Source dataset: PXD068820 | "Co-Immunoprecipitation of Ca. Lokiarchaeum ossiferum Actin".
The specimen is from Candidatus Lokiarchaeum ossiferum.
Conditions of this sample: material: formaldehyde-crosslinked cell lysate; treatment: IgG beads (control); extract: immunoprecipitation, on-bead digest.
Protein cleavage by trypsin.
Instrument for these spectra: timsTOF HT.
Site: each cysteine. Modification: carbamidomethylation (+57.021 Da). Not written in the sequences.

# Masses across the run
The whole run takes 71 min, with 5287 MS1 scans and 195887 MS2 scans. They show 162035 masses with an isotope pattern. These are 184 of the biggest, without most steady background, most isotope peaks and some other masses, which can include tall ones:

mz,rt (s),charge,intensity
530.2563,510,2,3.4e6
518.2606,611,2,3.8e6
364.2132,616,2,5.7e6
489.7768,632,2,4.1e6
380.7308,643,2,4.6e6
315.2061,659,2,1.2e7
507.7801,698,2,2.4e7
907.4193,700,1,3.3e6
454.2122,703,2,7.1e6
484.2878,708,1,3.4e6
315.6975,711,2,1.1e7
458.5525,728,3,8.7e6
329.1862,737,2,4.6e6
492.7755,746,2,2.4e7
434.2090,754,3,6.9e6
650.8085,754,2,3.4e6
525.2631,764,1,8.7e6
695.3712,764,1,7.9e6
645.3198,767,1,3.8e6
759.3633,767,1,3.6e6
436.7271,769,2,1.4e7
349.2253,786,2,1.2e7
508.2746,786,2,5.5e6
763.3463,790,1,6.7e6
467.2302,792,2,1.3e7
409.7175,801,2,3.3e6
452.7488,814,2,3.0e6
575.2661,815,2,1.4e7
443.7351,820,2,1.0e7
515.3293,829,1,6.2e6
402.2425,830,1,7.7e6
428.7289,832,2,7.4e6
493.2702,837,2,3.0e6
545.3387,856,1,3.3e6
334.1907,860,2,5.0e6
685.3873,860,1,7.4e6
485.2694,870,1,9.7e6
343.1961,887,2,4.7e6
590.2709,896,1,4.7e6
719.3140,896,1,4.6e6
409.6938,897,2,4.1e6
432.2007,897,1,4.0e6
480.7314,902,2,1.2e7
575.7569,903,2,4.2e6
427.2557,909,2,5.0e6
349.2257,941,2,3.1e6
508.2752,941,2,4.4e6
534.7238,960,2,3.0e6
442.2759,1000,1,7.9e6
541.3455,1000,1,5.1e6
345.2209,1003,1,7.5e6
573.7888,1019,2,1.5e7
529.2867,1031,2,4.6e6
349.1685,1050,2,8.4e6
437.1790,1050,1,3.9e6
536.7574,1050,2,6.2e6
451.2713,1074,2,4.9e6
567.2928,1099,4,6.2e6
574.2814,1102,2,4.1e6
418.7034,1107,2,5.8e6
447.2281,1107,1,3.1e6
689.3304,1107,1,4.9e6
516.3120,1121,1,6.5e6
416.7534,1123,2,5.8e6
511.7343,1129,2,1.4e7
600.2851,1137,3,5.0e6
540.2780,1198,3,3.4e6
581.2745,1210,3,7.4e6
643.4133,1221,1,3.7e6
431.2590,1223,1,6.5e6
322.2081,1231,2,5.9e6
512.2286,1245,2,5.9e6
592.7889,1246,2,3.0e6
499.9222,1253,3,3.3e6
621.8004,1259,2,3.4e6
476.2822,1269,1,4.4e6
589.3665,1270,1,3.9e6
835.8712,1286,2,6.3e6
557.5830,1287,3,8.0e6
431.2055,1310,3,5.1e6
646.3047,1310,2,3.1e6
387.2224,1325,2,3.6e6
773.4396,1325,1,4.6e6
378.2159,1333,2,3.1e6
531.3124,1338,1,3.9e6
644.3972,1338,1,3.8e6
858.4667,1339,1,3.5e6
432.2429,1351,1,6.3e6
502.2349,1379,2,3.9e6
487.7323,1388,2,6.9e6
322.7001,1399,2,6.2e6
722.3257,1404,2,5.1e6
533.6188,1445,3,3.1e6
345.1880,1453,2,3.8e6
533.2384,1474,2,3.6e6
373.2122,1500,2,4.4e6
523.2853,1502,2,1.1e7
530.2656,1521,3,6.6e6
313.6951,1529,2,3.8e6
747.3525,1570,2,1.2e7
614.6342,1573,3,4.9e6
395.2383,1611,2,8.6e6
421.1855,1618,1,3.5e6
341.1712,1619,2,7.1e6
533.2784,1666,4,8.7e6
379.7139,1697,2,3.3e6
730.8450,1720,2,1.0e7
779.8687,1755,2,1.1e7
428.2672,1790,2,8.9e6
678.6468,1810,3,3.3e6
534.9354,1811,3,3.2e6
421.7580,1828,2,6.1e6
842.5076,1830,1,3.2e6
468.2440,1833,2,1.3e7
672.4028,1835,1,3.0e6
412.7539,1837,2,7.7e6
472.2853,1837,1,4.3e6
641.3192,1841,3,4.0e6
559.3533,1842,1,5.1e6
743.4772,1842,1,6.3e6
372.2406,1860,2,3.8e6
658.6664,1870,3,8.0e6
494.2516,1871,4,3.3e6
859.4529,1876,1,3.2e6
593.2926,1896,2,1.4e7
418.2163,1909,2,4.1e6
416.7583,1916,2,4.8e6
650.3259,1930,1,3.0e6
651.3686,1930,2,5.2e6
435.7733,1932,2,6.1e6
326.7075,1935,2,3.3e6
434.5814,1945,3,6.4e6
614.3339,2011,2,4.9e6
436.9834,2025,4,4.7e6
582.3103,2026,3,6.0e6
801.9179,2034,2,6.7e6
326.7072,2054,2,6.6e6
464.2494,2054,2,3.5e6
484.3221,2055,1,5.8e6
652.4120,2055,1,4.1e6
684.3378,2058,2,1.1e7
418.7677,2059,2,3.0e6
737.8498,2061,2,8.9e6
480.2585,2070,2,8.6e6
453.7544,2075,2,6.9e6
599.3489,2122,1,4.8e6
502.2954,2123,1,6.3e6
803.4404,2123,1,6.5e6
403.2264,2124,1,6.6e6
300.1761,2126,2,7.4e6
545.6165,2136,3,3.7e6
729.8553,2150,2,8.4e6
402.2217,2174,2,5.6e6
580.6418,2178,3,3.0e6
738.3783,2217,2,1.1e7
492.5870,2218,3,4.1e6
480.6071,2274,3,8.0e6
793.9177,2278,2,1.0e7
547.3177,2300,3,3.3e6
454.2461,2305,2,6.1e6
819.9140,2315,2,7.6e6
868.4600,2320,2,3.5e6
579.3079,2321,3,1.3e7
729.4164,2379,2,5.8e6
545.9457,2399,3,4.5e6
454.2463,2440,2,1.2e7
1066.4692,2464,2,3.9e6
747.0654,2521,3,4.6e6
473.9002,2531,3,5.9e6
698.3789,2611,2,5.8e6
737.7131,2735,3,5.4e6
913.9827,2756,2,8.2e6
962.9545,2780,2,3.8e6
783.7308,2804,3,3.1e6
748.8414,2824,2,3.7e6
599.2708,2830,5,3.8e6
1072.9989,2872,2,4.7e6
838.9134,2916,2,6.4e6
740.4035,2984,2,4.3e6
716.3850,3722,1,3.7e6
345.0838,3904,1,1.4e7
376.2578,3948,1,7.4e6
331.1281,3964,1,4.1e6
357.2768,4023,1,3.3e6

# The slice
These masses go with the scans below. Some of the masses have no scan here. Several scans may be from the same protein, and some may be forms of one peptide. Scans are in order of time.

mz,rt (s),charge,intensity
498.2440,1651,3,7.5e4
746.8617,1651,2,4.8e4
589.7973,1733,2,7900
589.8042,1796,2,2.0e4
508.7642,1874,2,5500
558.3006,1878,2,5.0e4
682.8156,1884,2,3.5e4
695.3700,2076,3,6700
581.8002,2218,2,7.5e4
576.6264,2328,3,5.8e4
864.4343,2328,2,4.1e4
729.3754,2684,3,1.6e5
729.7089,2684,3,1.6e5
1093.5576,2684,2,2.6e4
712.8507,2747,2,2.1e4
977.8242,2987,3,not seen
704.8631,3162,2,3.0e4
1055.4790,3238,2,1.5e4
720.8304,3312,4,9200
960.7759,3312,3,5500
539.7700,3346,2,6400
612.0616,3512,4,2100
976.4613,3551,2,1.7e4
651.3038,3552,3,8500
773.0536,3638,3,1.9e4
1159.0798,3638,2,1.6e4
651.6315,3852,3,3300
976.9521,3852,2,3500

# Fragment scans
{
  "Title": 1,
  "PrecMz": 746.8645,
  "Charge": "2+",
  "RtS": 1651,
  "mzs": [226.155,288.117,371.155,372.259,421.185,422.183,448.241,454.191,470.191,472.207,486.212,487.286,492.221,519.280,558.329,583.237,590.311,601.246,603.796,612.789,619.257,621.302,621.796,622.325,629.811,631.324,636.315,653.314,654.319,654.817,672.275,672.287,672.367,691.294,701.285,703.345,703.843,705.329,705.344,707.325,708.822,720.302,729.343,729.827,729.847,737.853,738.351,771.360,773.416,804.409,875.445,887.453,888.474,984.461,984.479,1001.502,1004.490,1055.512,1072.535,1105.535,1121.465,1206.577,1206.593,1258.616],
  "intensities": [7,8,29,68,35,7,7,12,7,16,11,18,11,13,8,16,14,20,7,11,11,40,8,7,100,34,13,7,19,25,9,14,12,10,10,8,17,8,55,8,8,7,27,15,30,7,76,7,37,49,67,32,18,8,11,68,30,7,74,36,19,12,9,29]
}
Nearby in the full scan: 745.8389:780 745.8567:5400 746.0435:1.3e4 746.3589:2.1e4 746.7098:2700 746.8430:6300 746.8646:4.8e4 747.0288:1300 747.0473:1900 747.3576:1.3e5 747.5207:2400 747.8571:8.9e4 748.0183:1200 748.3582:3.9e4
Marked peaks: 372.259 [y3]; 487.286 [y4]; 558.329 [y5]; 672.367 [y6]; 773.416 [y7]; 887.453 [y8]; 1001.502 [y9]; 1072.535 [y10]; 1258.616 [y11]; 629.811 [y11++]; 703.345 [y12++]; 421.185 [b3]; 492.221 [b4]; 720.302 [b6]; 1121.465 [b10]; 984.479 [y9-NH3]; 1055.512 [y10-NH3]; 621.302 [y11-NH3++]; 737.853 [precursor-H2O++]; 738.351 [precursor-NH3++]; 226.155 [int PK]; 486.212 [int WANN]
Sequences that fit:
- SFWANNTNADPKK (prob. 0.99)
Source protein: NAD(P)H-quinone oxidoreductase subunit I, chloroplastic (NEF87_001209, A0ABY6HR14)
Further peaks fit a co-eluting peptide: GETTTEAVDAATAEK/2 at m/z 747.35, with 288.117 [b3]; 448.241 [y4]; 519.280 [y5]; 590.311 [y6]; 619.257 [b6]; 705.344 [y7]; 804.409 [y8]; 875.445 [y9]; 1004.490 [y10]; 1105.535 [y11]; 1206.577 [y12]

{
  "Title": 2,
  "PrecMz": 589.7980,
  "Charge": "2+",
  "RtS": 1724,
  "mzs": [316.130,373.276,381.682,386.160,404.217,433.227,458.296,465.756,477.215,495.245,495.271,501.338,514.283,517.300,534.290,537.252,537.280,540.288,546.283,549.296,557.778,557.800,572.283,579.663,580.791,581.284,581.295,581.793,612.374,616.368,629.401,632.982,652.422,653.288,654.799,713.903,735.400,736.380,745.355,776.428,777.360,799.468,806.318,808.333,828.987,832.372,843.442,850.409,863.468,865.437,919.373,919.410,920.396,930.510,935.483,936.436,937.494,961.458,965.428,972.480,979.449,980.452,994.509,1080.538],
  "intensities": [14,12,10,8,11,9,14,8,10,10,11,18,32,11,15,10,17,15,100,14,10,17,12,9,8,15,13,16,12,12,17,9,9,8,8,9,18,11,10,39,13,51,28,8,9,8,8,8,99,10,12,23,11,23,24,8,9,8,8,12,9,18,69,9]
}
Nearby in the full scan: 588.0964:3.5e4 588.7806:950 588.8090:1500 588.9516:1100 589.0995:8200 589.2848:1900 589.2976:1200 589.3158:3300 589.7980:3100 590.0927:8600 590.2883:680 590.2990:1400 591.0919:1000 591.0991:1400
Marked peaks: 373.276 [y3]; 501.338 [y5]; 629.401 [y6]; 776.428 [y7]; 863.468 [y8]; 994.509 [y9]; 546.283 [y10++]; 316.130 [b3]; 806.318 [b8]; 919.410 [b9]; 612.374 [y6-NH3]; 799.468 [y8-CH4SO]; 930.510 [y9-CH4SO]; 514.283 [y10-CH4SO++]; 537.280 [y10-H2O++]; 557.800 [precursor-CH4SO++]; 580.791 [precursor-H2O++]; 581.284 [precursor-NH3++]
Sequences that fit:
- SPMSM(+15.99)QGAIIK (prob. 0.99)
Source protein: NAD(P)H-quinone oxidoreductase subunit I, chloroplastic (NEF87_001209, A0ABY6HR14)

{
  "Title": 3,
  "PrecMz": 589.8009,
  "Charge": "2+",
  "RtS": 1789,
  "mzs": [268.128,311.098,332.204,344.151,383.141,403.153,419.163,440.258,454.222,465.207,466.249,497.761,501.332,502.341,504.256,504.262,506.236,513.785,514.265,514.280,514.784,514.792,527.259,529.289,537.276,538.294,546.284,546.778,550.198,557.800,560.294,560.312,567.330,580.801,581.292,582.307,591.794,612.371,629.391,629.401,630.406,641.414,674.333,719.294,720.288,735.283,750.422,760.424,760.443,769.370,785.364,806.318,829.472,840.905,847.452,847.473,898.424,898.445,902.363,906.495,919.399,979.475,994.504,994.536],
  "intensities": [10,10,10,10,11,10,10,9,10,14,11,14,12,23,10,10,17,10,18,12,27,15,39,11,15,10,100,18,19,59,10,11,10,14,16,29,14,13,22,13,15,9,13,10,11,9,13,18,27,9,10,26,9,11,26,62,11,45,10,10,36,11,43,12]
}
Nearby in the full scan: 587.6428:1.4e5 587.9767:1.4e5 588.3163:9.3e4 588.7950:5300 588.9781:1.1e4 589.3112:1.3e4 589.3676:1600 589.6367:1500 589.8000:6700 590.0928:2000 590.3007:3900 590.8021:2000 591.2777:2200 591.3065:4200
Same precursor as scan 2. A modification may sit on another residue here, which would move the fragments between the two sites. The peaks in common include that scan's b8, b9, y5, y6, y9 and y10++.
Marked peaks: 501.332 [y5]; 629.401 [y6]; 760.443 [y7]; 847.473 [y8]; 994.504 [y9]; 497.761 [y9++]; 546.284 [y10++]; 419.163 [b4]; 550.198 [b5]; 735.283 [b7]; 806.318 [b8]; 919.399 [b9]; 612.371 [y6-NH3]; 829.472 [y8-H2O]; 537.276 [y10-H2O++]; 268.128 [b3-CH4SO]; 902.363 [b9-NH3]; 557.800 [precursor-CH4SO++]; 580.801 [precursor-H2O++]; 581.292 [precursor-NH3++]
Sequences that fit:
- SPM(+15.99)SMQGAIIK (prob. 0.99)
Source protein: NAD(P)H-quinone oxidoreductase subunit I, chloroplastic (NEF87_001209, A0ABY6HR14)

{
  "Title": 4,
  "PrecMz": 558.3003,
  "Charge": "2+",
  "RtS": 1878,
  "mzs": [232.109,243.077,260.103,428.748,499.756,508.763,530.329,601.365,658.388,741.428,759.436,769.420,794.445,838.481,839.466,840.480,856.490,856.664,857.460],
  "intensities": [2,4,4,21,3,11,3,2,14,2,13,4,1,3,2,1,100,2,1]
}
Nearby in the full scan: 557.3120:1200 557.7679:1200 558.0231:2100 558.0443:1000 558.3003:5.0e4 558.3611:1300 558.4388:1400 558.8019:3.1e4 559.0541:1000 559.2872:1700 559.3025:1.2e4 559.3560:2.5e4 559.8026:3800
Marked peaks: 530.329 [y4]; 601.365 [y5]; 658.388 [y6]; 759.436 [y7]; 856.490 [y8]; 428.748 [y8++]; 508.763 [y9++]; 260.103 [b2]; 741.428 [y7-H2O]; 838.481 [y8-H2O]; 839.466 [y8-NH3]; 499.756 [y9-H2O++]; 232.109 [a2]
Sequences that fit:
- VCPTGALIER (prob. 0.99)
Source protein: NAD(P)H-quinone oxidoreductase subunit I, chloroplastic (NEF87_001209, A0ABY6HR14)

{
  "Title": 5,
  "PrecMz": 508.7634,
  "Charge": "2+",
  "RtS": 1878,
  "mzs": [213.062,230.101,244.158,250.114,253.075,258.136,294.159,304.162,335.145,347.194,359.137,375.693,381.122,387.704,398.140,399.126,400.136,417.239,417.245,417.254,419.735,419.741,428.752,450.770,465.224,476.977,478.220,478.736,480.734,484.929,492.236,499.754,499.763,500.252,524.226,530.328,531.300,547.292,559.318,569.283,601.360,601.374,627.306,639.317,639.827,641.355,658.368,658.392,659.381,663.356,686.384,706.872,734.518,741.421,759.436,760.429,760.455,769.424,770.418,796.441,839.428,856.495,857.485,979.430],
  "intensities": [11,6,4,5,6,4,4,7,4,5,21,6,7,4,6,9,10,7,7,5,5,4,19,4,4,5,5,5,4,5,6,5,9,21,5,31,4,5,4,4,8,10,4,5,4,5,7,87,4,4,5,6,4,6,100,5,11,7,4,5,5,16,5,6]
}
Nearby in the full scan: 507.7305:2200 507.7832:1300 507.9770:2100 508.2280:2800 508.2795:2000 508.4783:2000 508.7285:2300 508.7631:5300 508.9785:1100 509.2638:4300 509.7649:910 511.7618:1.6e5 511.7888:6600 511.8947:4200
Relative to scan 4, the neutral mass is about 99.07 Da lighter. Shared peaks include that scan's y4, y5, y6, y7, y8 and y8++.
Marked peaks: 304.162 [y2]; 417.245 [y3]; 530.328 [y4]; 601.360 [y5]; 658.392 [y6]; 759.436 [y7]; 856.495 [y8]; 428.752 [y8++]; 359.137 [b3]; 641.355 [y6-NH3]; 741.421 [y7-H2O]; 419.741 [y8-H2O++]; 499.754 [precursor-H2O++]; 500.252 [precursor-NH3++]
Sequences that fit:
- CPTGALIER (prob. 0.99)
Source protein: NAD(P)H-quinone oxidoreductase subunit I, chloroplastic (NEF87_001209, A0ABY6HR14)

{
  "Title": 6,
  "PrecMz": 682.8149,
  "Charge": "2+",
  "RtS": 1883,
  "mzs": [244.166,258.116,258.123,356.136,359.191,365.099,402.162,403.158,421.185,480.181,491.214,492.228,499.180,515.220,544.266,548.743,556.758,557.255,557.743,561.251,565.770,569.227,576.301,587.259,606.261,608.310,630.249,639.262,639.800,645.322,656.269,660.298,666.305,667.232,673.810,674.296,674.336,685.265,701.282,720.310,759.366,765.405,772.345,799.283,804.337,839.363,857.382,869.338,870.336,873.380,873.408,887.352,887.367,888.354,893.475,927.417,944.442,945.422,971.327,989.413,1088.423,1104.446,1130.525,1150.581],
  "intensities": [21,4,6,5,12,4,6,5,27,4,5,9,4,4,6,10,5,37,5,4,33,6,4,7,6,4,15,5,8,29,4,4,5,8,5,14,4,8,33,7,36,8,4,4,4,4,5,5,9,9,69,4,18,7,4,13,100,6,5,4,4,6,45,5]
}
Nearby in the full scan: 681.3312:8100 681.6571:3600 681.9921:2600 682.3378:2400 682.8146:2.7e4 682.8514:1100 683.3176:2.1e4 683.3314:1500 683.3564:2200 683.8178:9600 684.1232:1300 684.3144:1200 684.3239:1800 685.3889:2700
Against scan 1, this peptide measures about 128.10 Da lighter. Shared peaks include that scan's b3, b4 and b6. Moved by the same mass: that scan's y3 to 244.166 (y2 here), y4 to 359.191 (y3 here), y6 to 544.266 (y5 here), y7 to 645.322 (y6 here), y8 to 759.366 (y7 here).
Marked peaks: 244.166 [y2]; 359.191 [y3]; 544.266 [y5]; 645.322 [y6]; 759.366 [y7]; 873.408 [y8]; 944.442 [y9]; 1130.525 [y10]; 565.770 [y10++]; 421.185 [b3]; 492.228 [b4]; 606.261 [b5]; 720.310 [b6]; 927.417 [y9-NH3]; 556.758 [y10-H2O++]; 557.255 [y10-NH3++]; 804.337 [b7-NH3]; 989.413 [b9-NH3]; 1104.446 [b10-NH3]; 673.810 [precursor-H2O++]; 674.296 [precursor-NH3++]; 258.123 [int WA]; 402.162 [int TNAD]
Sequences that fit:
- SFWANNTNADPK (prob. 0.99)
Source protein: NAD(P)H-quinone oxidoreductase subunit I, chloroplastic (NEF87_001209, A0ABY6HR14)

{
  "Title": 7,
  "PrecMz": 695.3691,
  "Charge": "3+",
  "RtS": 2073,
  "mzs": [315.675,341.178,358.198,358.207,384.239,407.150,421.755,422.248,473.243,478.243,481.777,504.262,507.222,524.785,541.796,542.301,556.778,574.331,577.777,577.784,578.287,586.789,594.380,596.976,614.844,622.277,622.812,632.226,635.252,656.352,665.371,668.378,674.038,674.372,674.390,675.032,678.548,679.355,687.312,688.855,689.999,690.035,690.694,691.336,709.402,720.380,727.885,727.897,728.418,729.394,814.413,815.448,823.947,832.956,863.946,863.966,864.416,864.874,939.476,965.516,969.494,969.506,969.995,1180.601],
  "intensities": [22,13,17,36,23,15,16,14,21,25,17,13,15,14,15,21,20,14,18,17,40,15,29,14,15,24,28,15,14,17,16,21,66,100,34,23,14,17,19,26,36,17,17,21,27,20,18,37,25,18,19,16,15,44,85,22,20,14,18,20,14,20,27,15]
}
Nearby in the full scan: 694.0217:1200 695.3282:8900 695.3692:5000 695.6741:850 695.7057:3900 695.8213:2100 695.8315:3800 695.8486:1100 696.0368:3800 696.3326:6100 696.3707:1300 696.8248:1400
Marked peaks: 358.207 [y3]; 473.243 [y4]; 728.418 [y6]; 384.239 [b3]; 594.380 [b5]; 709.402 [b6]; 586.789 [b10++]; 863.946 [b15++]; 969.494 [b17++]; 341.178 [y3-NH3]; 679.355 [y12-H2O++]; 504.262 [b9-H2O++]; 577.784 [b10-H2O++]; 578.287 [b10-NH3++]; 674.038 [precursor-CH4SO+++]; 674.372 [precursor-CH4SO+++ iso1]; 969.995 [b17++ iso1]
Sequences that fit:
- RINPLDQTSM(+15.99)ALVRDPNK (prob. 0.90)
Source protein: NAD(P)H-quinone oxidoreductase subunit I, chloroplastic (NEF87_001209, A0ABY6HR14)

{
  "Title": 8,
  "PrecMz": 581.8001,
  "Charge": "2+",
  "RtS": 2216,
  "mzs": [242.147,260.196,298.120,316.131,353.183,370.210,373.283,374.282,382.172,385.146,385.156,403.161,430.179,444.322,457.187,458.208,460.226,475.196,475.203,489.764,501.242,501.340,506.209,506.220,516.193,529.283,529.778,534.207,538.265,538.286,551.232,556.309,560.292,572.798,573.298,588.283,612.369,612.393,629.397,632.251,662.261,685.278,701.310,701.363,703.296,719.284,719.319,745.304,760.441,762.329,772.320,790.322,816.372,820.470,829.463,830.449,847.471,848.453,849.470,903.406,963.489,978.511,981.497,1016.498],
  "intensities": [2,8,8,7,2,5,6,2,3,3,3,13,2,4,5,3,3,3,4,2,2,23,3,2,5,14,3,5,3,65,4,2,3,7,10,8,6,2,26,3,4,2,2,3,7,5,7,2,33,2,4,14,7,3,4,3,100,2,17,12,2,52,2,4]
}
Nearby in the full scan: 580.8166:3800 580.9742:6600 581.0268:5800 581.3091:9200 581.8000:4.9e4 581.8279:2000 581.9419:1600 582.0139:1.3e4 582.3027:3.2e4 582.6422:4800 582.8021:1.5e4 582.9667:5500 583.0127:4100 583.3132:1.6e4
Against scan 2, the neutral mass is about 16.00 Da lighter. Shared peaks include that scan's b3, y3, y5 and y6. Shifted by that mass: scan 2's b8 to 790.322, b9 to 903.406, y7 to 760.441, y8 to 847.471, y9 to 978.511.
Marked peaks: 260.196 [y2]; 373.283 [y3]; 444.322 [y4]; 501.340 [y5]; 629.397 [y6]; 760.441 [y7]; 847.471 [y8]; 978.511 [y9]; 489.764 [y9++]; 538.286 [y10++]; 316.131 [b3]; 403.161 [b4]; 534.207 [b5]; 662.261 [b6]; 719.284 [b7]; 790.322 [b8]; 903.406 [b9]; 1016.498 [b10]; 612.369 [y6-NH3]; 829.463 [y8-H2O]; 830.449 [y8-NH3]; 529.283 [y10-H2O++]; 529.778 [y10-NH3++]; 298.120 [b3-H2O]; 385.156 [b4-H2O]; 516.193 [b5-H2O]; 772.320 [b8-H2O]; 506.209 [a5]; 762.329 [a8]; 572.798 [precursor-H2O++]; 573.298 [precursor-NH3++]; 370.210 [int QGAI]; 632.251 [int PMSMQG]
Sequences that fit:
- SPMSMQGAIIK (prob. 0.99)
Source protein: NAD(P)H-quinone oxidoreductase subunit I, chloroplastic (NEF87_001209, A0ABY6HR14)

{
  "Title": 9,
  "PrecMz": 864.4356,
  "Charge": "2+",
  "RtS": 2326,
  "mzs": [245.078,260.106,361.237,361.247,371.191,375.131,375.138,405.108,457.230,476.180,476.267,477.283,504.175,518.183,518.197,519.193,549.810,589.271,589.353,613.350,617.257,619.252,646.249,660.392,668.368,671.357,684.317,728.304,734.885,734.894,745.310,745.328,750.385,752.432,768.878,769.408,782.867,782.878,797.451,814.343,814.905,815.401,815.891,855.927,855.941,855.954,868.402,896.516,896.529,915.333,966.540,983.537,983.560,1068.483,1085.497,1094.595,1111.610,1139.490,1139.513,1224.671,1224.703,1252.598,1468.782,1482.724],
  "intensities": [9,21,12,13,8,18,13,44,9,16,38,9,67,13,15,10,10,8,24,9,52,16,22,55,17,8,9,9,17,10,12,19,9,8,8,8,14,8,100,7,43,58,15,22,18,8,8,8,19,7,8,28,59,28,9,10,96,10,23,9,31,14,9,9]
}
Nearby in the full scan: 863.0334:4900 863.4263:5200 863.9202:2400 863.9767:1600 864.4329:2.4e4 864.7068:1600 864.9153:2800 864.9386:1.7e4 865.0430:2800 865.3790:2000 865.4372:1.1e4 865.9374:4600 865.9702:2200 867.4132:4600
Marked peaks: 361.247 [y3]; 476.267 [y4]; 589.353 [y5]; 660.392 [y6]; 797.451 [y7]; 896.516 [y8]; 983.560 [y9]; 1111.610 [y10]; 1224.703 [y11]; 1468.782 [y13]; 734.885 [y13++]; 814.905 [y14++]; 260.106 [b2]; 375.131 [b3]; 504.175 [b4]; 617.257 [b5]; 745.310 [b6]; 1068.483 [b9]; 1139.513 [b10]; 1252.598 [b11]; 684.317 [b12++]; 966.540 [y9-NH3]; 1094.595 [y10-NH3]; 668.368 [y12-H2O++]; 728.304 [b6-NH3]; 814.343 [b7-H2O]; 782.867 [b14-NH3++]; 476.180 [a4]; 855.927 [precursor-NH3++]; 245.078 [int DE]; 371.191 [int EIQ]; 405.108 [int CDE]; 815.401 [y14++ iso1]
Sequences that fit:
- VCDEIQSVHAIDLTK (prob. 0.99)
Source protein: NAD(P)H-quinone oxidoreductase subunit I, chloroplastic (NEF87_001209, A0ABY6HR14)

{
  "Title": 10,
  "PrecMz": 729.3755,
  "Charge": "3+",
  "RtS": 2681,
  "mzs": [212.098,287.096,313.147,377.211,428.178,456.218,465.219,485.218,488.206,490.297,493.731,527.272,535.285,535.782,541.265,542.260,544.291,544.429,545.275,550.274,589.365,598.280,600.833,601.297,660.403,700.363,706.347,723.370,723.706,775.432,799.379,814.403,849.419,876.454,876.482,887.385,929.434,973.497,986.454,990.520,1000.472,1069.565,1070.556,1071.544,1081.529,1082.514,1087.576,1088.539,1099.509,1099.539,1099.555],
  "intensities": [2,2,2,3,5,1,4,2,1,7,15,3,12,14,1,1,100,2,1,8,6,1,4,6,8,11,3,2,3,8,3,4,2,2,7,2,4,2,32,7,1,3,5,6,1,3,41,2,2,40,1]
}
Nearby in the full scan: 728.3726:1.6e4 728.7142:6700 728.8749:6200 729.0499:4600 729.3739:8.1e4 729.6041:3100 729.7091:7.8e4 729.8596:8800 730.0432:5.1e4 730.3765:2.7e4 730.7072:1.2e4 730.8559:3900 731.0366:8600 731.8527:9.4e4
Marked peaks: 377.211 [y3]; 490.297 [y4]; 589.365 [y5]; 660.403 [y6]; 775.432 [y7]; 876.482 [y8]; 990.520 [y9]; 1087.576 [y10]; 544.291 [y10++]; 600.833 [y11++]; 488.206 [b4]; 601.297 [b5]; 700.363 [b6]; 814.403 [b7]; 929.434 [b8]; 465.219 [b8++]; 986.454 [b9]; 493.731 [b9++]; 1099.539 [b10]; 550.274 [b10++]; 706.347 [b13++]; 799.379 [b15++]; 973.497 [y9-NH3]; 1069.565 [y10-H2O]; 1070.556 [y10-NH3]; 535.285 [y10-H2O++]; 535.782 [y10-NH3++]; 456.218 [b8-H2O++]; 485.218 [b9-NH3++]; 1081.529 [b10-H2O]; 1082.514 [b10-NH3]; 541.265 [b10-H2O++]; 1071.544 [a10]; 723.370 [precursor-H2O+++]; 723.706 [precursor-NH3+++]; 287.096 [int NDG]; 428.178 [int PNTD]; 598.280 [int PNTDAV]
Sequences that fit:
- DRTDLVNDGLPNTDAVLTTR (prob. 0.99)
Source protein: NAD(P)H-quinone oxidoreductase subunit I, chloroplastic (NEF87_001209, A0ABY6HR14)

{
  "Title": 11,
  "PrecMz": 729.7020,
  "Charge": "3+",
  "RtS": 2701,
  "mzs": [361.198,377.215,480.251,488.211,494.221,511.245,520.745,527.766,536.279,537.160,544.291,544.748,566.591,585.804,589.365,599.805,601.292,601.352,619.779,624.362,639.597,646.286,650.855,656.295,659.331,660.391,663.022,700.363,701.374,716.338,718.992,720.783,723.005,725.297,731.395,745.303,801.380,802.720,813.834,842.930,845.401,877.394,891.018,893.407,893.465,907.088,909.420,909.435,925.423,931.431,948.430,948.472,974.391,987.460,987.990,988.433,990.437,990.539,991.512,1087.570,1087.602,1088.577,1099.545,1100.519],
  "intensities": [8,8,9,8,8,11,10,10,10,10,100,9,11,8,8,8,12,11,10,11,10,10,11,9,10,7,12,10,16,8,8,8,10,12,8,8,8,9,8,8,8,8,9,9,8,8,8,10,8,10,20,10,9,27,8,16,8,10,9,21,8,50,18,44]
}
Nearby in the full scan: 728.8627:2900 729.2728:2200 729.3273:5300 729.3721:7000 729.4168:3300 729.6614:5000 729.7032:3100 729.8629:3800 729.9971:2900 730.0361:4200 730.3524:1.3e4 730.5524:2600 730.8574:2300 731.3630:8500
Against scan 10, this peptide measures about 0.98 Da heavier. The peaks in common include that scan's b4, b5, b6, y3, y5, y10 and y10++. Shifted by that mass, divided by the ion's charge: that scan's b9++ to 494.221, b10 to 1100.519.
Marked peaks: 377.215 [y3]; 589.365 [y5]; 1087.570 [y10]; 544.291 [y10++]; 488.211 [b4]; 601.292 [b5]; 700.363 [b6]; 494.221 [b9++]; 1100.519 [b10]
Sequences that fit:
- DRTDLVN(+0.98)DGLPNTDAVLTTR (prob. 0.85)
- other (prob. 0.15)
Source protein: NAD(P)H-quinone oxidoreductase subunit I, chloroplastic (NEF87_001209, A0ABY6HR14)

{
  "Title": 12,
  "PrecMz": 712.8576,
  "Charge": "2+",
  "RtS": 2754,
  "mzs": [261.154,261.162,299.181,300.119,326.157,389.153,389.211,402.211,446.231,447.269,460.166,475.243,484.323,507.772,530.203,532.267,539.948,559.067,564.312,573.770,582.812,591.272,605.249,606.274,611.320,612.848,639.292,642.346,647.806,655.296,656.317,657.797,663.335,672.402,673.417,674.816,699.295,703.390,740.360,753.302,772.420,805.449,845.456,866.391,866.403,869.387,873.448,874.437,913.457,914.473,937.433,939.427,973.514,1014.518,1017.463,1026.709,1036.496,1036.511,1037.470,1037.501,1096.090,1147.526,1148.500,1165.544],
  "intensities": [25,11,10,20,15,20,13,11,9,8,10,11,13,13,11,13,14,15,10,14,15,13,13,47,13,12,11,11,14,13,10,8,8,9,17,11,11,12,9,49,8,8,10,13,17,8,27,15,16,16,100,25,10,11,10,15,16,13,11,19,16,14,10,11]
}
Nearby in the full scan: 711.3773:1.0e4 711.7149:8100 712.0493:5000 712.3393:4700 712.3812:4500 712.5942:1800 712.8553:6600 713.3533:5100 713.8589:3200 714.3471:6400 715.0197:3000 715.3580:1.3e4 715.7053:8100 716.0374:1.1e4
Marked peaks: 606.274 [y5]; 753.302 [y6]; 866.391 [y7]; 937.433 [y8]; 1036.496 [y9]; 656.317 [y11++]; 261.162 [b2]; 389.211 [b3]; 672.402 [b6]; 1147.526 [y10-NH3]; 647.806 [y11-NH3++]; 460.166 [int PCMA]; 1037.501 [y9 iso1]
Sequences that fit:
- IFQVAIM(+15.99)PCMAK (prob. 0.98)
Source protein: NAD(P)H-quinone oxidoreductase subunit I, chloroplastic (NEF87_001209, A0ABY6HR14)

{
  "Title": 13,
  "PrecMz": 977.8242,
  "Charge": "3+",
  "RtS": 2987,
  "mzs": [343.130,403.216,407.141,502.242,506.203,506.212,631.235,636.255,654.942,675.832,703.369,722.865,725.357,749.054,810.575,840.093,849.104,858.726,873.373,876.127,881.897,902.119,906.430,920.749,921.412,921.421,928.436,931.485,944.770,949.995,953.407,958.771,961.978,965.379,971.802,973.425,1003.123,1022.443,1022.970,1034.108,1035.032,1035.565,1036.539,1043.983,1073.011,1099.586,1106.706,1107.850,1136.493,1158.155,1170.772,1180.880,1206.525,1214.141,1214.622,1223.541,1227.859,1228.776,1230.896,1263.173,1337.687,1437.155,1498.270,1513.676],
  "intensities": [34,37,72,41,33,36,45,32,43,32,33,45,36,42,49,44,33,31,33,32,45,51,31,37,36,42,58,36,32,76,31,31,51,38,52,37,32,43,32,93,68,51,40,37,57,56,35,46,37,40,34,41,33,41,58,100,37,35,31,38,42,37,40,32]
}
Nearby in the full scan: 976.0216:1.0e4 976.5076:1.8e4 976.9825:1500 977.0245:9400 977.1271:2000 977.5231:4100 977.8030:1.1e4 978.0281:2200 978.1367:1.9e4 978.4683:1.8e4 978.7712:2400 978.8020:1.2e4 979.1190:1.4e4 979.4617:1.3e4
Marked peaks: 725.357 [y14++]; 949.995 [y18++]; 1035.032 [y20++]; 1099.586 [y21++]; 1263.173 [y24++]; 407.141 [b3]; 506.212 [b4]; 971.802 [precursor-H2O+++]
Sequences that fit:
- M(+15.99)CVVEVEGIPRPVPACSTAVSDGMIIK (prob. 0.60)
- other (prob. 0.40)
Source protein: NAD(P)H-quinone oxidoreductase subunit I, chloroplastic (NEF87_001209, A0ABY6HR14), if the peptide is right

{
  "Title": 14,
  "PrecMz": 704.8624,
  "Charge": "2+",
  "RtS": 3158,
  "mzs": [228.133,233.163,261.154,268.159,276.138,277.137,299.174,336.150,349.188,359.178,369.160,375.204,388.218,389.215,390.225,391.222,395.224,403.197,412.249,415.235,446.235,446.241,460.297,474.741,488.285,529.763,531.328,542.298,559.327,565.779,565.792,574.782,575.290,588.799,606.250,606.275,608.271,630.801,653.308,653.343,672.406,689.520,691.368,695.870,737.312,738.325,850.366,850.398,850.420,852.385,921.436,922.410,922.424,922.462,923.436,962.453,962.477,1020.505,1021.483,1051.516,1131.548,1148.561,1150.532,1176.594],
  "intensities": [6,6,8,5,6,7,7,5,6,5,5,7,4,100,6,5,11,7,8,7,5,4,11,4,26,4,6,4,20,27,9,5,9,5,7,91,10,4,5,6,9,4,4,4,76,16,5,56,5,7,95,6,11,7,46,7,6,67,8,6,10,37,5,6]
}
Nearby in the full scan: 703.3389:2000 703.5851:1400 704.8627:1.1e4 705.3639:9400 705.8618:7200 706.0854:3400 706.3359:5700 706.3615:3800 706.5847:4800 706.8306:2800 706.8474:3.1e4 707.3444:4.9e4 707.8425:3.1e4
Against scan 12, the neutral mass is about 15.99 Da lighter. Recurring here: scan 12's b3, b6 and y5. Moved by the same mass: scan 12's y6 to 737.312, y7 to 850.398, y8 to 921.436, y9 to 1020.505.
Marked peaks: 349.188 [y3]; 606.275 [y5]; 737.312 [y6]; 369.160 [y6++]; 850.398 [y7]; 921.436 [y8]; 1020.505 [y9]; 1148.561 [y10]; 574.782 [y10++]; 389.215 [b3]; 488.285 [b4]; 559.327 [b5]; 672.406 [b6]; 1131.548 [y10-NH3]; 542.298 [b5-NH3]; 233.163 [a2]; 531.328 [a5]; 228.133 [int QV]; 299.174 [int QVA]; 375.204 [int FQV]; 415.235 [int VAIM]; 446.241 [int FQVA]
Sequences that fit:
- IFQVAIMPCMAK (prob. 0.99)
Source protein: NAD(P)H-quinone oxidoreductase subunit I, chloroplastic (NEF87_001209, A0ABY6HR14)

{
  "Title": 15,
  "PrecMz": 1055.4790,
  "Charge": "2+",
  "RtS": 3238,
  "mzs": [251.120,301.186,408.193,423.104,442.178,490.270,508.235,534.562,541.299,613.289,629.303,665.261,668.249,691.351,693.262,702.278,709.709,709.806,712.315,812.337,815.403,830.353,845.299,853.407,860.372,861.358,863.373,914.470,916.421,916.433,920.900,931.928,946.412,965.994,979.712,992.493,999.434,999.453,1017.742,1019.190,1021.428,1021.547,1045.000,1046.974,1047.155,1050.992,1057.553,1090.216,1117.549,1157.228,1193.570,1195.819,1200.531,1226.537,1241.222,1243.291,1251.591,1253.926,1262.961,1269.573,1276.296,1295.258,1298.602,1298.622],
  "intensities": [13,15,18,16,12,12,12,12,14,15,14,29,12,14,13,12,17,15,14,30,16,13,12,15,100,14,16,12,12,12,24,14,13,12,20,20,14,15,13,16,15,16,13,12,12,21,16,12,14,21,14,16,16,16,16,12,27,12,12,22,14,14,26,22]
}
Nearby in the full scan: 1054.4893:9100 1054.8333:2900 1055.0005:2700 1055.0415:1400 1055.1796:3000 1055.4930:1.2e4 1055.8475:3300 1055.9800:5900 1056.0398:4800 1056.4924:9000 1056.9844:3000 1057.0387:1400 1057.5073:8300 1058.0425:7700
Marked peaks: 408.193 [y3]; 860.372 [y7]; 1298.622 [y11]; 916.421 [y15++]; 665.261 [b5]; 812.337 [b6]; 251.120 [a2]; 1046.974 [precursor-NH3++]
Sequences that fit:
- FMEQEFPDLIPHMSTCK (prob. 0.90)
Source protein: NAD(P)H-quinone oxidoreductase subunit I, chloroplastic (NEF87_001209, A0ABY6HR14)

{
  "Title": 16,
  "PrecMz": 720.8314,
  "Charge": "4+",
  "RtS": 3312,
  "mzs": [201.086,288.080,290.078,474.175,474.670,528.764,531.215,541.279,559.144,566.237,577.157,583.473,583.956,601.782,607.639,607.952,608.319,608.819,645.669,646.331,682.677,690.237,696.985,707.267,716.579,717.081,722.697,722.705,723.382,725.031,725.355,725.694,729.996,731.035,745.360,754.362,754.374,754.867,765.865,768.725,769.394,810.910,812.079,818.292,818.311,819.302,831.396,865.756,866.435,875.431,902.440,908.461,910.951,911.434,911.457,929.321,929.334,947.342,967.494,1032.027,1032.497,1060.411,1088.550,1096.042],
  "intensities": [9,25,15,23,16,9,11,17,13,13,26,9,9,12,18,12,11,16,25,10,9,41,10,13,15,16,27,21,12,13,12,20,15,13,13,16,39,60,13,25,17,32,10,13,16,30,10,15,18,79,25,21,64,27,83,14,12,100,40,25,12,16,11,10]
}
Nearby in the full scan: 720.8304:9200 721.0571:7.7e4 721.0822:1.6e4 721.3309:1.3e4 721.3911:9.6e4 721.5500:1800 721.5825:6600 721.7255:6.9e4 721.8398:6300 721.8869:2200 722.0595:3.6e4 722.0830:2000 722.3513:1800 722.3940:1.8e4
Marked peaks: 831.396 [y7]; 608.319 [y10++]; 754.374 [y12++]; 810.910 [y13++]; 875.431 [y14++]; 583.956 [y14+++]; 910.951 [y15++]; 607.639 [y15+++]; 967.494 [y16++]; 1032.027 [y17++]; 1096.042 [y18++]; 731.035 [y18+++]; 768.725 [y19+++]; 288.080 [b3]; 577.157 [b5]; 690.237 [b6]; 818.292 [b7]; 947.342 [b8]; 1060.411 [b9]; 745.360 [y12-H2O++]; 866.435 [y14-H2O++]; 902.440 [y15-NH3++]; 559.144 [b5-H2O]; 929.334 [b8-H2O]; 716.579 [precursor-NH3++++]; 201.086 [int AE]; 290.078 [int CE]; 608.819 [y10++ iso1]; 911.457 [y15++ iso1]
Sequences that fit:
- N(+0.98)GDCELQELAEIYEIRDHQFQGSK (prob. 0.90)
Source protein: NAD(P)H-quinone oxidoreductase subunit I, chloroplastic (NEF87_001209, A0ABY6HR14)

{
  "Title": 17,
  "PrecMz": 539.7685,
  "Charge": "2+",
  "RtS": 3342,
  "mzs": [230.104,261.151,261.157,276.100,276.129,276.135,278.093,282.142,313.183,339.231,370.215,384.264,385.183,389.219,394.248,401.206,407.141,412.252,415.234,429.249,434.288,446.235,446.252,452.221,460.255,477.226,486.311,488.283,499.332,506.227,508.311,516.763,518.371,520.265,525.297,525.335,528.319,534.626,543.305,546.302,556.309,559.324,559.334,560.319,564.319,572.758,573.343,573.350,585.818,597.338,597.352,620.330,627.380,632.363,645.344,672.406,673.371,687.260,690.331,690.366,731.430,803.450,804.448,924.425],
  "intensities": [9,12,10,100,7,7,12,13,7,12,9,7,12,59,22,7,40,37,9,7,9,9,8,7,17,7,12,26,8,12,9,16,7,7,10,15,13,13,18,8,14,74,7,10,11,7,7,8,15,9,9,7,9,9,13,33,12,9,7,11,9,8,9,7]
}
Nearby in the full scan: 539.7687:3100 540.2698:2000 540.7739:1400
Compared with scan 14, the neutral mass is about 330.19 Da lighter. Recurring here: scan 14's b3, b4, b5 and b6. Shifted by that mass: scan 14's y9 to 690.331 (y6 here).
Marked peaks: 276.100 [y2]; 407.141 [y3]; 690.331 [y6]; 261.157 [b2]; 389.219 [b3]; 488.283 [b4]; 559.324 [b5]; 672.406 [b6]; 803.450 [b7]; 412.252 [int QVAI]; 415.234 [int VAIM]
Sequences that fit:
- IFQVAIMPC (prob. 0.90)
Source protein: NAD(P)H-quinone oxidoreductase subunit I, chloroplastic (NEF87_001209, A0ABY6HR14)

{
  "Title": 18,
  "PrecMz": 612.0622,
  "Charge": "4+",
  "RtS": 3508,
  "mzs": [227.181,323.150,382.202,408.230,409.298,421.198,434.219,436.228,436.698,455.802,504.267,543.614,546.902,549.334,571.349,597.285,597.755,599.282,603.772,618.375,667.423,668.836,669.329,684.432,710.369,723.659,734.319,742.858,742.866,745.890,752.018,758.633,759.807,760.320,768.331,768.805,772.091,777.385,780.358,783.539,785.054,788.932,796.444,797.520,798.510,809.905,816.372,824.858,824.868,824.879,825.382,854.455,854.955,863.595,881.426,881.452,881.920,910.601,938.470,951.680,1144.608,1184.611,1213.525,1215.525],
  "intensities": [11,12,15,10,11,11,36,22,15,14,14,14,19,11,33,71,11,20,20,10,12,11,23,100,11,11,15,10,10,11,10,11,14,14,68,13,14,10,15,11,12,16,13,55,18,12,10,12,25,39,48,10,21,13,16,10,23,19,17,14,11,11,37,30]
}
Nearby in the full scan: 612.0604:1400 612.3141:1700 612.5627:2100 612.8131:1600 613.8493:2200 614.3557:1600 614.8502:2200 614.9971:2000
Marked peaks: 434.219 [y3]; 597.285 [y4]; 710.369 [y5]; 1213.525 [y9]; 768.331 [y12++]; 824.868 [y13++]; 881.426 [y14++]; 571.349 [b5]; 684.432 [b6]; 797.520 [b7]; 910.601 [b8]; 455.802 [b8++]; 759.807 [y12-NH3++]; 816.372 [y13-NH3++]; 323.150 [int ANH]; 881.920 [y14++ iso1]
Sequences that fit:
- KTIVELLIANHPMDCLYCVR (prob. 0.90)
Source protein: NAD(P)H-quinone oxidoreductase subunit I, chloroplastic (NEF87_001209, A0ABY6HR14)

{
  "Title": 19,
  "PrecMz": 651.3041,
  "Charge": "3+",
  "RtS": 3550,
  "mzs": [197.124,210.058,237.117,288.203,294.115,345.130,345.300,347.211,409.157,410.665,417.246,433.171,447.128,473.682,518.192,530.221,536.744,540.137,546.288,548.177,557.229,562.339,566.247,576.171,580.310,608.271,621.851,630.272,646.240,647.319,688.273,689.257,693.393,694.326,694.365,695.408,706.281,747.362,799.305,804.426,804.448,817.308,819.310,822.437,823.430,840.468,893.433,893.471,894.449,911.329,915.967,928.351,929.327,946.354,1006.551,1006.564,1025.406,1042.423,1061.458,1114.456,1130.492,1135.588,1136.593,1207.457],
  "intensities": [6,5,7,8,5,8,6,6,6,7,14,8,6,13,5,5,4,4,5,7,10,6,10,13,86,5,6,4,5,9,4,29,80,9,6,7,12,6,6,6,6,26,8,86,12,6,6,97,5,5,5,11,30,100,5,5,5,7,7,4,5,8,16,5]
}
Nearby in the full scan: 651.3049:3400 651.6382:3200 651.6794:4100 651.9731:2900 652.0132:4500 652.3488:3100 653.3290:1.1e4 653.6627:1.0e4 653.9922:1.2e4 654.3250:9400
Marked peaks: 288.203 [y2]; 417.246 [y3]; 580.310 [y4]; 693.393 [y5]; 822.437 [y6]; 893.471 [y7]; 1006.551 [y8]; 1135.588 [y9]; 447.128 [b4]; 576.171 [b5]; 689.257 [b6]; 817.308 [b7]; 946.354 [b8]; 1130.492 [b10]; 804.426 [y6-H2O]; 799.305 [b7-H2O]; 928.351 [b8-H2O]; 929.327 [b8-NH3]; 1042.423 [b9-NH3]; 548.177 [a5]; 518.192 [int DCEL]
Sequences that fit:
- NGDCELQELAEIYEIR (prob. 0.99)
Source protein: NAD(P)H-quinone oxidoreductase subunit I, chloroplastic (NEF87_001209, A0ABY6HR14)

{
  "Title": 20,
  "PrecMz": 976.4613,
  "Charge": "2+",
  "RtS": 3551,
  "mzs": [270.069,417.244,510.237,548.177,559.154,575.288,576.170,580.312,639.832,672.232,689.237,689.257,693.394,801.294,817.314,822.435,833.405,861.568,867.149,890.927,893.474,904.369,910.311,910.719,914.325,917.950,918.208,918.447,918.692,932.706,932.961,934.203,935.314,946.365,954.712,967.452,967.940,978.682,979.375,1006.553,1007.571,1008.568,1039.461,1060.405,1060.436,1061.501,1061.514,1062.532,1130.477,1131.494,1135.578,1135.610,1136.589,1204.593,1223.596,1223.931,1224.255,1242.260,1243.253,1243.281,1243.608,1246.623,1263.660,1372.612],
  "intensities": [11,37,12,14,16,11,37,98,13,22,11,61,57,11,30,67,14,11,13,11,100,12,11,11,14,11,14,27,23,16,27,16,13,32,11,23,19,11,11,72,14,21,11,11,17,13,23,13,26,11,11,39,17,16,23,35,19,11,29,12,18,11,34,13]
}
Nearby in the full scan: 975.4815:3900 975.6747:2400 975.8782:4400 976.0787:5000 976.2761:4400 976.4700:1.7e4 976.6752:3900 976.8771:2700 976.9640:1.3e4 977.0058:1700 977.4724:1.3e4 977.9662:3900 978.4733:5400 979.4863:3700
The same neutral mass as scan 19, in a different charge state and at about the same time. The peaks in common include that scan's b10, y3, y4, y5, y6, y7, y8 and y9.
Marked peaks: 417.244 [y3]; 580.312 [y4]; 693.394 [y5]; 822.435 [y6]; 893.474 [y7]; 1006.553 [y8]; 1135.610 [y9]; 1263.660 [y10]; 833.405 [y13++]; 890.927 [y14++]; 576.170 [b5]; 689.257 [b6]; 817.314 [b7]; 946.365 [b8]; 1130.477 [b10]; 1372.612 [b12]; 1246.623 [y10-NH3]; 270.069 [b3-NH3]; 559.154 [b5-NH3]; 672.232 [b6-NH3]; 548.177 [a5]; 967.452 [precursor-H2O++]; 967.940 [precursor-NH3++]
Sequences that fit:
- NGDCELQELAEIYEIR (prob. 0.99)
Source protein: NAD(P)H-quinone oxidoreductase subunit I, chloroplastic (NEF87_001209, A0ABY6HR14)

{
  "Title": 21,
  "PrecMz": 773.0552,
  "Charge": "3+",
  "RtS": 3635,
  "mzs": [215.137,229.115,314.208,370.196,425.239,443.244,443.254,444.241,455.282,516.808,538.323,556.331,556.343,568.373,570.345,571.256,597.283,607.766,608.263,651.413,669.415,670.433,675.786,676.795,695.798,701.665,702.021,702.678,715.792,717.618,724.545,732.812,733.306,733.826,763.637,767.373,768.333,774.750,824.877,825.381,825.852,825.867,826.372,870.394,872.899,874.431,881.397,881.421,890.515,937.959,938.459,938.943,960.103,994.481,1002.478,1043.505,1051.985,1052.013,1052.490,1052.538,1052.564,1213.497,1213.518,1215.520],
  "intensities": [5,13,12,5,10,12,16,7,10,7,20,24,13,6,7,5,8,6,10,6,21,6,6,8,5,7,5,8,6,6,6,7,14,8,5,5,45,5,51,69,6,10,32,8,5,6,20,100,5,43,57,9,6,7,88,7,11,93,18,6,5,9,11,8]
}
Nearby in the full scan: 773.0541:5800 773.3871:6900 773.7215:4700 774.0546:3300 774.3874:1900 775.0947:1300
Compared with scan 18, this peptide measures about 128.08 Da lighter. The peaks in common include scan 18's y4, y9, y12++, y13++ and y14++.
Marked peaks: 597.283 [y4]; 870.394 [y6]; 1213.518 [y9]; 675.786 [y10++]; 732.812 [y11++]; 768.333 [y12++]; 824.877 [y13++]; 881.421 [y14++]; 937.959 [y15++]; 1002.478 [y16++]; 1052.013 [y17++]; 215.137 [b2]; 314.208 [b3]; 443.254 [b4]; 556.331 [b5]; 669.415 [b6]; 872.899 [y14-NH3++]; 1043.505 [y17-NH3++]; 425.239 [b4-H2O]; 538.323 [b5-H2O]; 651.413 [b6-H2O]; 767.373 [precursor-NH3+++]; 825.381 [y13++ iso1]; 938.459 [y15++ iso1]
Sequences that fit:
- TIVELLIANHPMDCLYCVR (prob. 0.99)
Source protein: NAD(P)H-quinone oxidoreductase subunit I, chloroplastic (NEF87_001209, A0ABY6HR14)

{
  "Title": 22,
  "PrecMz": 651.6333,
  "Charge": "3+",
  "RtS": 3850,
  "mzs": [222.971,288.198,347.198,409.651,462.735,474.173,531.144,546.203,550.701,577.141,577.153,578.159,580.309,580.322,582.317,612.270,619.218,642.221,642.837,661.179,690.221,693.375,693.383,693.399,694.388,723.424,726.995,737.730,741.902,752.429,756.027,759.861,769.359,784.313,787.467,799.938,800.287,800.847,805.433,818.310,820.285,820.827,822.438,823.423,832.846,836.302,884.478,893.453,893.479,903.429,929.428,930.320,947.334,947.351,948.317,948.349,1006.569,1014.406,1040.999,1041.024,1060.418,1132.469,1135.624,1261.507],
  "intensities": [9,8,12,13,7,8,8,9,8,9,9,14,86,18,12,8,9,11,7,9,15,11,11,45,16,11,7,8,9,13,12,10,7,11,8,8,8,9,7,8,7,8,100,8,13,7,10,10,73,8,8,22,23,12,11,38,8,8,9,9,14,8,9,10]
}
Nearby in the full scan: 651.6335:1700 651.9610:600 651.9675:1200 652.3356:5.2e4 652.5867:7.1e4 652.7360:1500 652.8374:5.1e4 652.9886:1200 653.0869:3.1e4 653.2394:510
Relative to scan 20, the neutral mass is about 0.97 Da heavier. Recurring here: scan 20's y4, y5, y6, y7 and y8. Moved by the same mass: that scan's b5 to 577.153, b8 to 947.334.
Marked peaks: 288.198 [y2]; 580.309 [y4]; 693.399 [y5]; 347.198 [y5++]; 822.438 [y6]; 893.479 [y7]; 1006.569 [y8]; 577.153 [b5]; 818.310 [b7]; 947.334 [b8]; 1060.418 [b9]; 800.287 [b7-H2O]; 930.320 [b8-NH3]
Sequences that fit:
- N(+0.98)GDCELQELAEIYEIR (prob. 0.95)
Source protein: NAD(P)H-quinone oxidoreductase subunit I, chloroplastic (NEF87_001209, A0ABY6HR14)

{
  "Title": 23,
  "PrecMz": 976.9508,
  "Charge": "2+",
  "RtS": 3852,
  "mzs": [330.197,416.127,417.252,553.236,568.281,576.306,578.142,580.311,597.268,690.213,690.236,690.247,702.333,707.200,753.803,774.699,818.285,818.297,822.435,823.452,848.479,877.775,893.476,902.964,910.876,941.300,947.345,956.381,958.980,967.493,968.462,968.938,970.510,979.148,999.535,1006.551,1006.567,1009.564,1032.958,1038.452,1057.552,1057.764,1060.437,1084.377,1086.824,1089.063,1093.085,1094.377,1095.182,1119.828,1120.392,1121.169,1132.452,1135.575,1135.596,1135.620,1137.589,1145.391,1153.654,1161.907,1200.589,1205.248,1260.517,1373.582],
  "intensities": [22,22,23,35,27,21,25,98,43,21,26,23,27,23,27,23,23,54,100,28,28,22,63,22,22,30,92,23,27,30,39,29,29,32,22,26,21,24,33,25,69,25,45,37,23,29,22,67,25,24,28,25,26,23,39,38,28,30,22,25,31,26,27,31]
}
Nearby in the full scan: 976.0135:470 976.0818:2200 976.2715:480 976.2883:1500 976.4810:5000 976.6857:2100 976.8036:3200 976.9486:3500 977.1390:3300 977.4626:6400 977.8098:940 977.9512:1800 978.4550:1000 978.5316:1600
The same neutral mass as scan 22, at another charge and at about the same time. The peaks in common include that scan's b7, b8, b9, y4, y6, y7 and y8.
Marked peaks: 417.252 [y3]; 580.311 [y4]; 822.435 [y6]; 893.476 [y7]; 1006.551 [y8]; 1135.596 [y9]; 690.236 [b6]; 818.297 [b7]; 947.345 [b8]; 1060.437 [b9]; 1260.517 [b11]; 1373.582 [b12]
Sequences that fit:
- N(+0.98)GDCELQELAEIYEIR (prob. 0.95)
Source protein: NAD(P)H-quinone oxidoreductase subunit I, chloroplastic (NEF87_001209, A0ABY6HR14)

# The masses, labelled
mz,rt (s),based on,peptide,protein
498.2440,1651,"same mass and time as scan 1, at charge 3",SFWANNTNADPKK,"NAD(P)H-quinone oxidoreductase subunit I, chloroplastic (A0ABY6HR14)"
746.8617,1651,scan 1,SFWANNTNADPKK,"NAD(P)H-quinone oxidoreductase subunit I, chloroplastic (A0ABY6HR14)"
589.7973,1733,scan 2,SPMSM(+15.99)QGAIIK,"NAD(P)H-quinone oxidoreductase subunit I, chloroplastic (A0ABY6HR14)"
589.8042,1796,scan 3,SPM(+15.99)SMQGAIIK,"NAD(P)H-quinone oxidoreductase subunit I, chloroplastic (A0ABY6HR14)"
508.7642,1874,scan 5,CPTGALIER,"NAD(P)H-quinone oxidoreductase subunit I, chloroplastic (A0ABY6HR14)"
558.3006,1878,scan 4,VCPTGALIER,"NAD(P)H-quinone oxidoreductase subunit I, chloroplastic (A0ABY6HR14)"
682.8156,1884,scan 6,SFWANNTNADPK,"NAD(P)H-quinone oxidoreductase subunit I, chloroplastic (A0ABY6HR14)"
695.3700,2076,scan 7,RINPLDQTSM(+15.99)ALVRDPNK,"NAD(P)H-quinone oxidoreductase subunit I, chloroplastic (A0ABY6HR14)"
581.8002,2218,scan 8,SPMSMQGAIIK,"NAD(P)H-quinone oxidoreductase subunit I, chloroplastic (A0ABY6HR14)"
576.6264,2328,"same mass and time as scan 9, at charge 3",VCDEIQSVHAIDLTK,"NAD(P)H-quinone oxidoreductase subunit I, chloroplastic (A0ABY6HR14)"
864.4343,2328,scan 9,VCDEIQSVHAIDLTK,"NAD(P)H-quinone oxidoreductase subunit I, chloroplastic (A0ABY6HR14)"
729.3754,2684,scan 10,DRTDLVNDGLPNTDAVLTTR,"NAD(P)H-quinone oxidoreductase subunit I, chloroplastic (A0ABY6HR14)"
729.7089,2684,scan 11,DRTDLVN(+0.98)DGLPNTDAVLTTR,"NAD(P)H-quinone oxidoreductase subunit I, chloroplastic (A0ABY6HR14)"
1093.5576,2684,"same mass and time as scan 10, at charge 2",DRTDLVNDGLPNTDAVLTTR,"NAD(P)H-quinone oxidoreductase subunit I, chloroplastic (A0ABY6HR14)"
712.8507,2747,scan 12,IFQVAIM(+15.99)PCMAK,"NAD(P)H-quinone oxidoreductase subunit I, chloroplastic (A0ABY6HR14)"
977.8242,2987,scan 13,M(+15.99)CVVEVEGIPRPVPACSTAVSDGMIIK (uncertain),"NAD(P)H-quinone oxidoreductase subunit I, chloroplastic (A0ABY6HR14), if the peptide is right"
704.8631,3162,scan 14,IFQVAIMPCMAK,"NAD(P)H-quinone oxidoreductase subunit I, chloroplastic (A0ABY6HR14)"
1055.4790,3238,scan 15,FMEQEFPDLIPHMSTCK,"NAD(P)H-quinone oxidoreductase subunit I, chloroplastic (A0ABY6HR14)"
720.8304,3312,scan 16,N(+0.98)GDCELQELAEIYEIRDHQFQGSK,"NAD(P)H-quinone oxidoreductase subunit I, chloroplastic (A0ABY6HR14)"
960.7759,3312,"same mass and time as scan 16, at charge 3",N(+0.98)GDCELQELAEIYEIRDHQFQGSK,"NAD(P)H-quinone oxidoreductase subunit I, chloroplastic (A0ABY6HR14)"
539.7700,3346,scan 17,IFQVAIMPC,"NAD(P)H-quinone oxidoreductase subunit I, chloroplastic (A0ABY6HR14)"
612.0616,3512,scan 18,KTIVELLIANHPMDCLYCVR,"NAD(P)H-quinone oxidoreductase subunit I, chloroplastic (A0ABY6HR14)"
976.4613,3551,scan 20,NGDCELQELAEIYEIR,"NAD(P)H-quinone oxidoreductase subunit I, chloroplastic (A0ABY6HR14)"
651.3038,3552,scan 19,NGDCELQELAEIYEIR,"NAD(P)H-quinone oxidoreductase subunit I, chloroplastic (A0ABY6HR14)"
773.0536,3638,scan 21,TIVELLIANHPMDCLYCVR,"NAD(P)H-quinone oxidoreductase subunit I, chloroplastic (A0ABY6HR14)"
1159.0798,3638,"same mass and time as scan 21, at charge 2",TIVELLIANHPMDCLYCVR,"NAD(P)H-quinone oxidoreductase subunit I, chloroplastic (A0ABY6HR14)"
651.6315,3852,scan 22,N(+0.98)GDCELQELAEIYEIR,"NAD(P)H-quinone oxidoreductase subunit I, chloroplastic (A0ABY6HR14)"
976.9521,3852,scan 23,N(+0.98)GDCELQELAEIYEIR,"NAD(P)H-quinone oxidoreductase subunit I, chloroplastic (A0ABY6HR14)"

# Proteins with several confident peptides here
- Scans 1, 2, 3, 4, 5, 6, 7, 8, 9, 10, 11, 12, 14, 15, 16, 17, 18, 19, 20, 21, 22 and 23: 15 peptides of NAD(P)H-quinone oxidoreductase subunit I, chloroplastic (NEF87_001209, A0ABY6HR14). These scans cover residues 86-147, 157-171, 200-209, 307-359 and 364-383 of its 579 residues. Scan 13 may belong here too.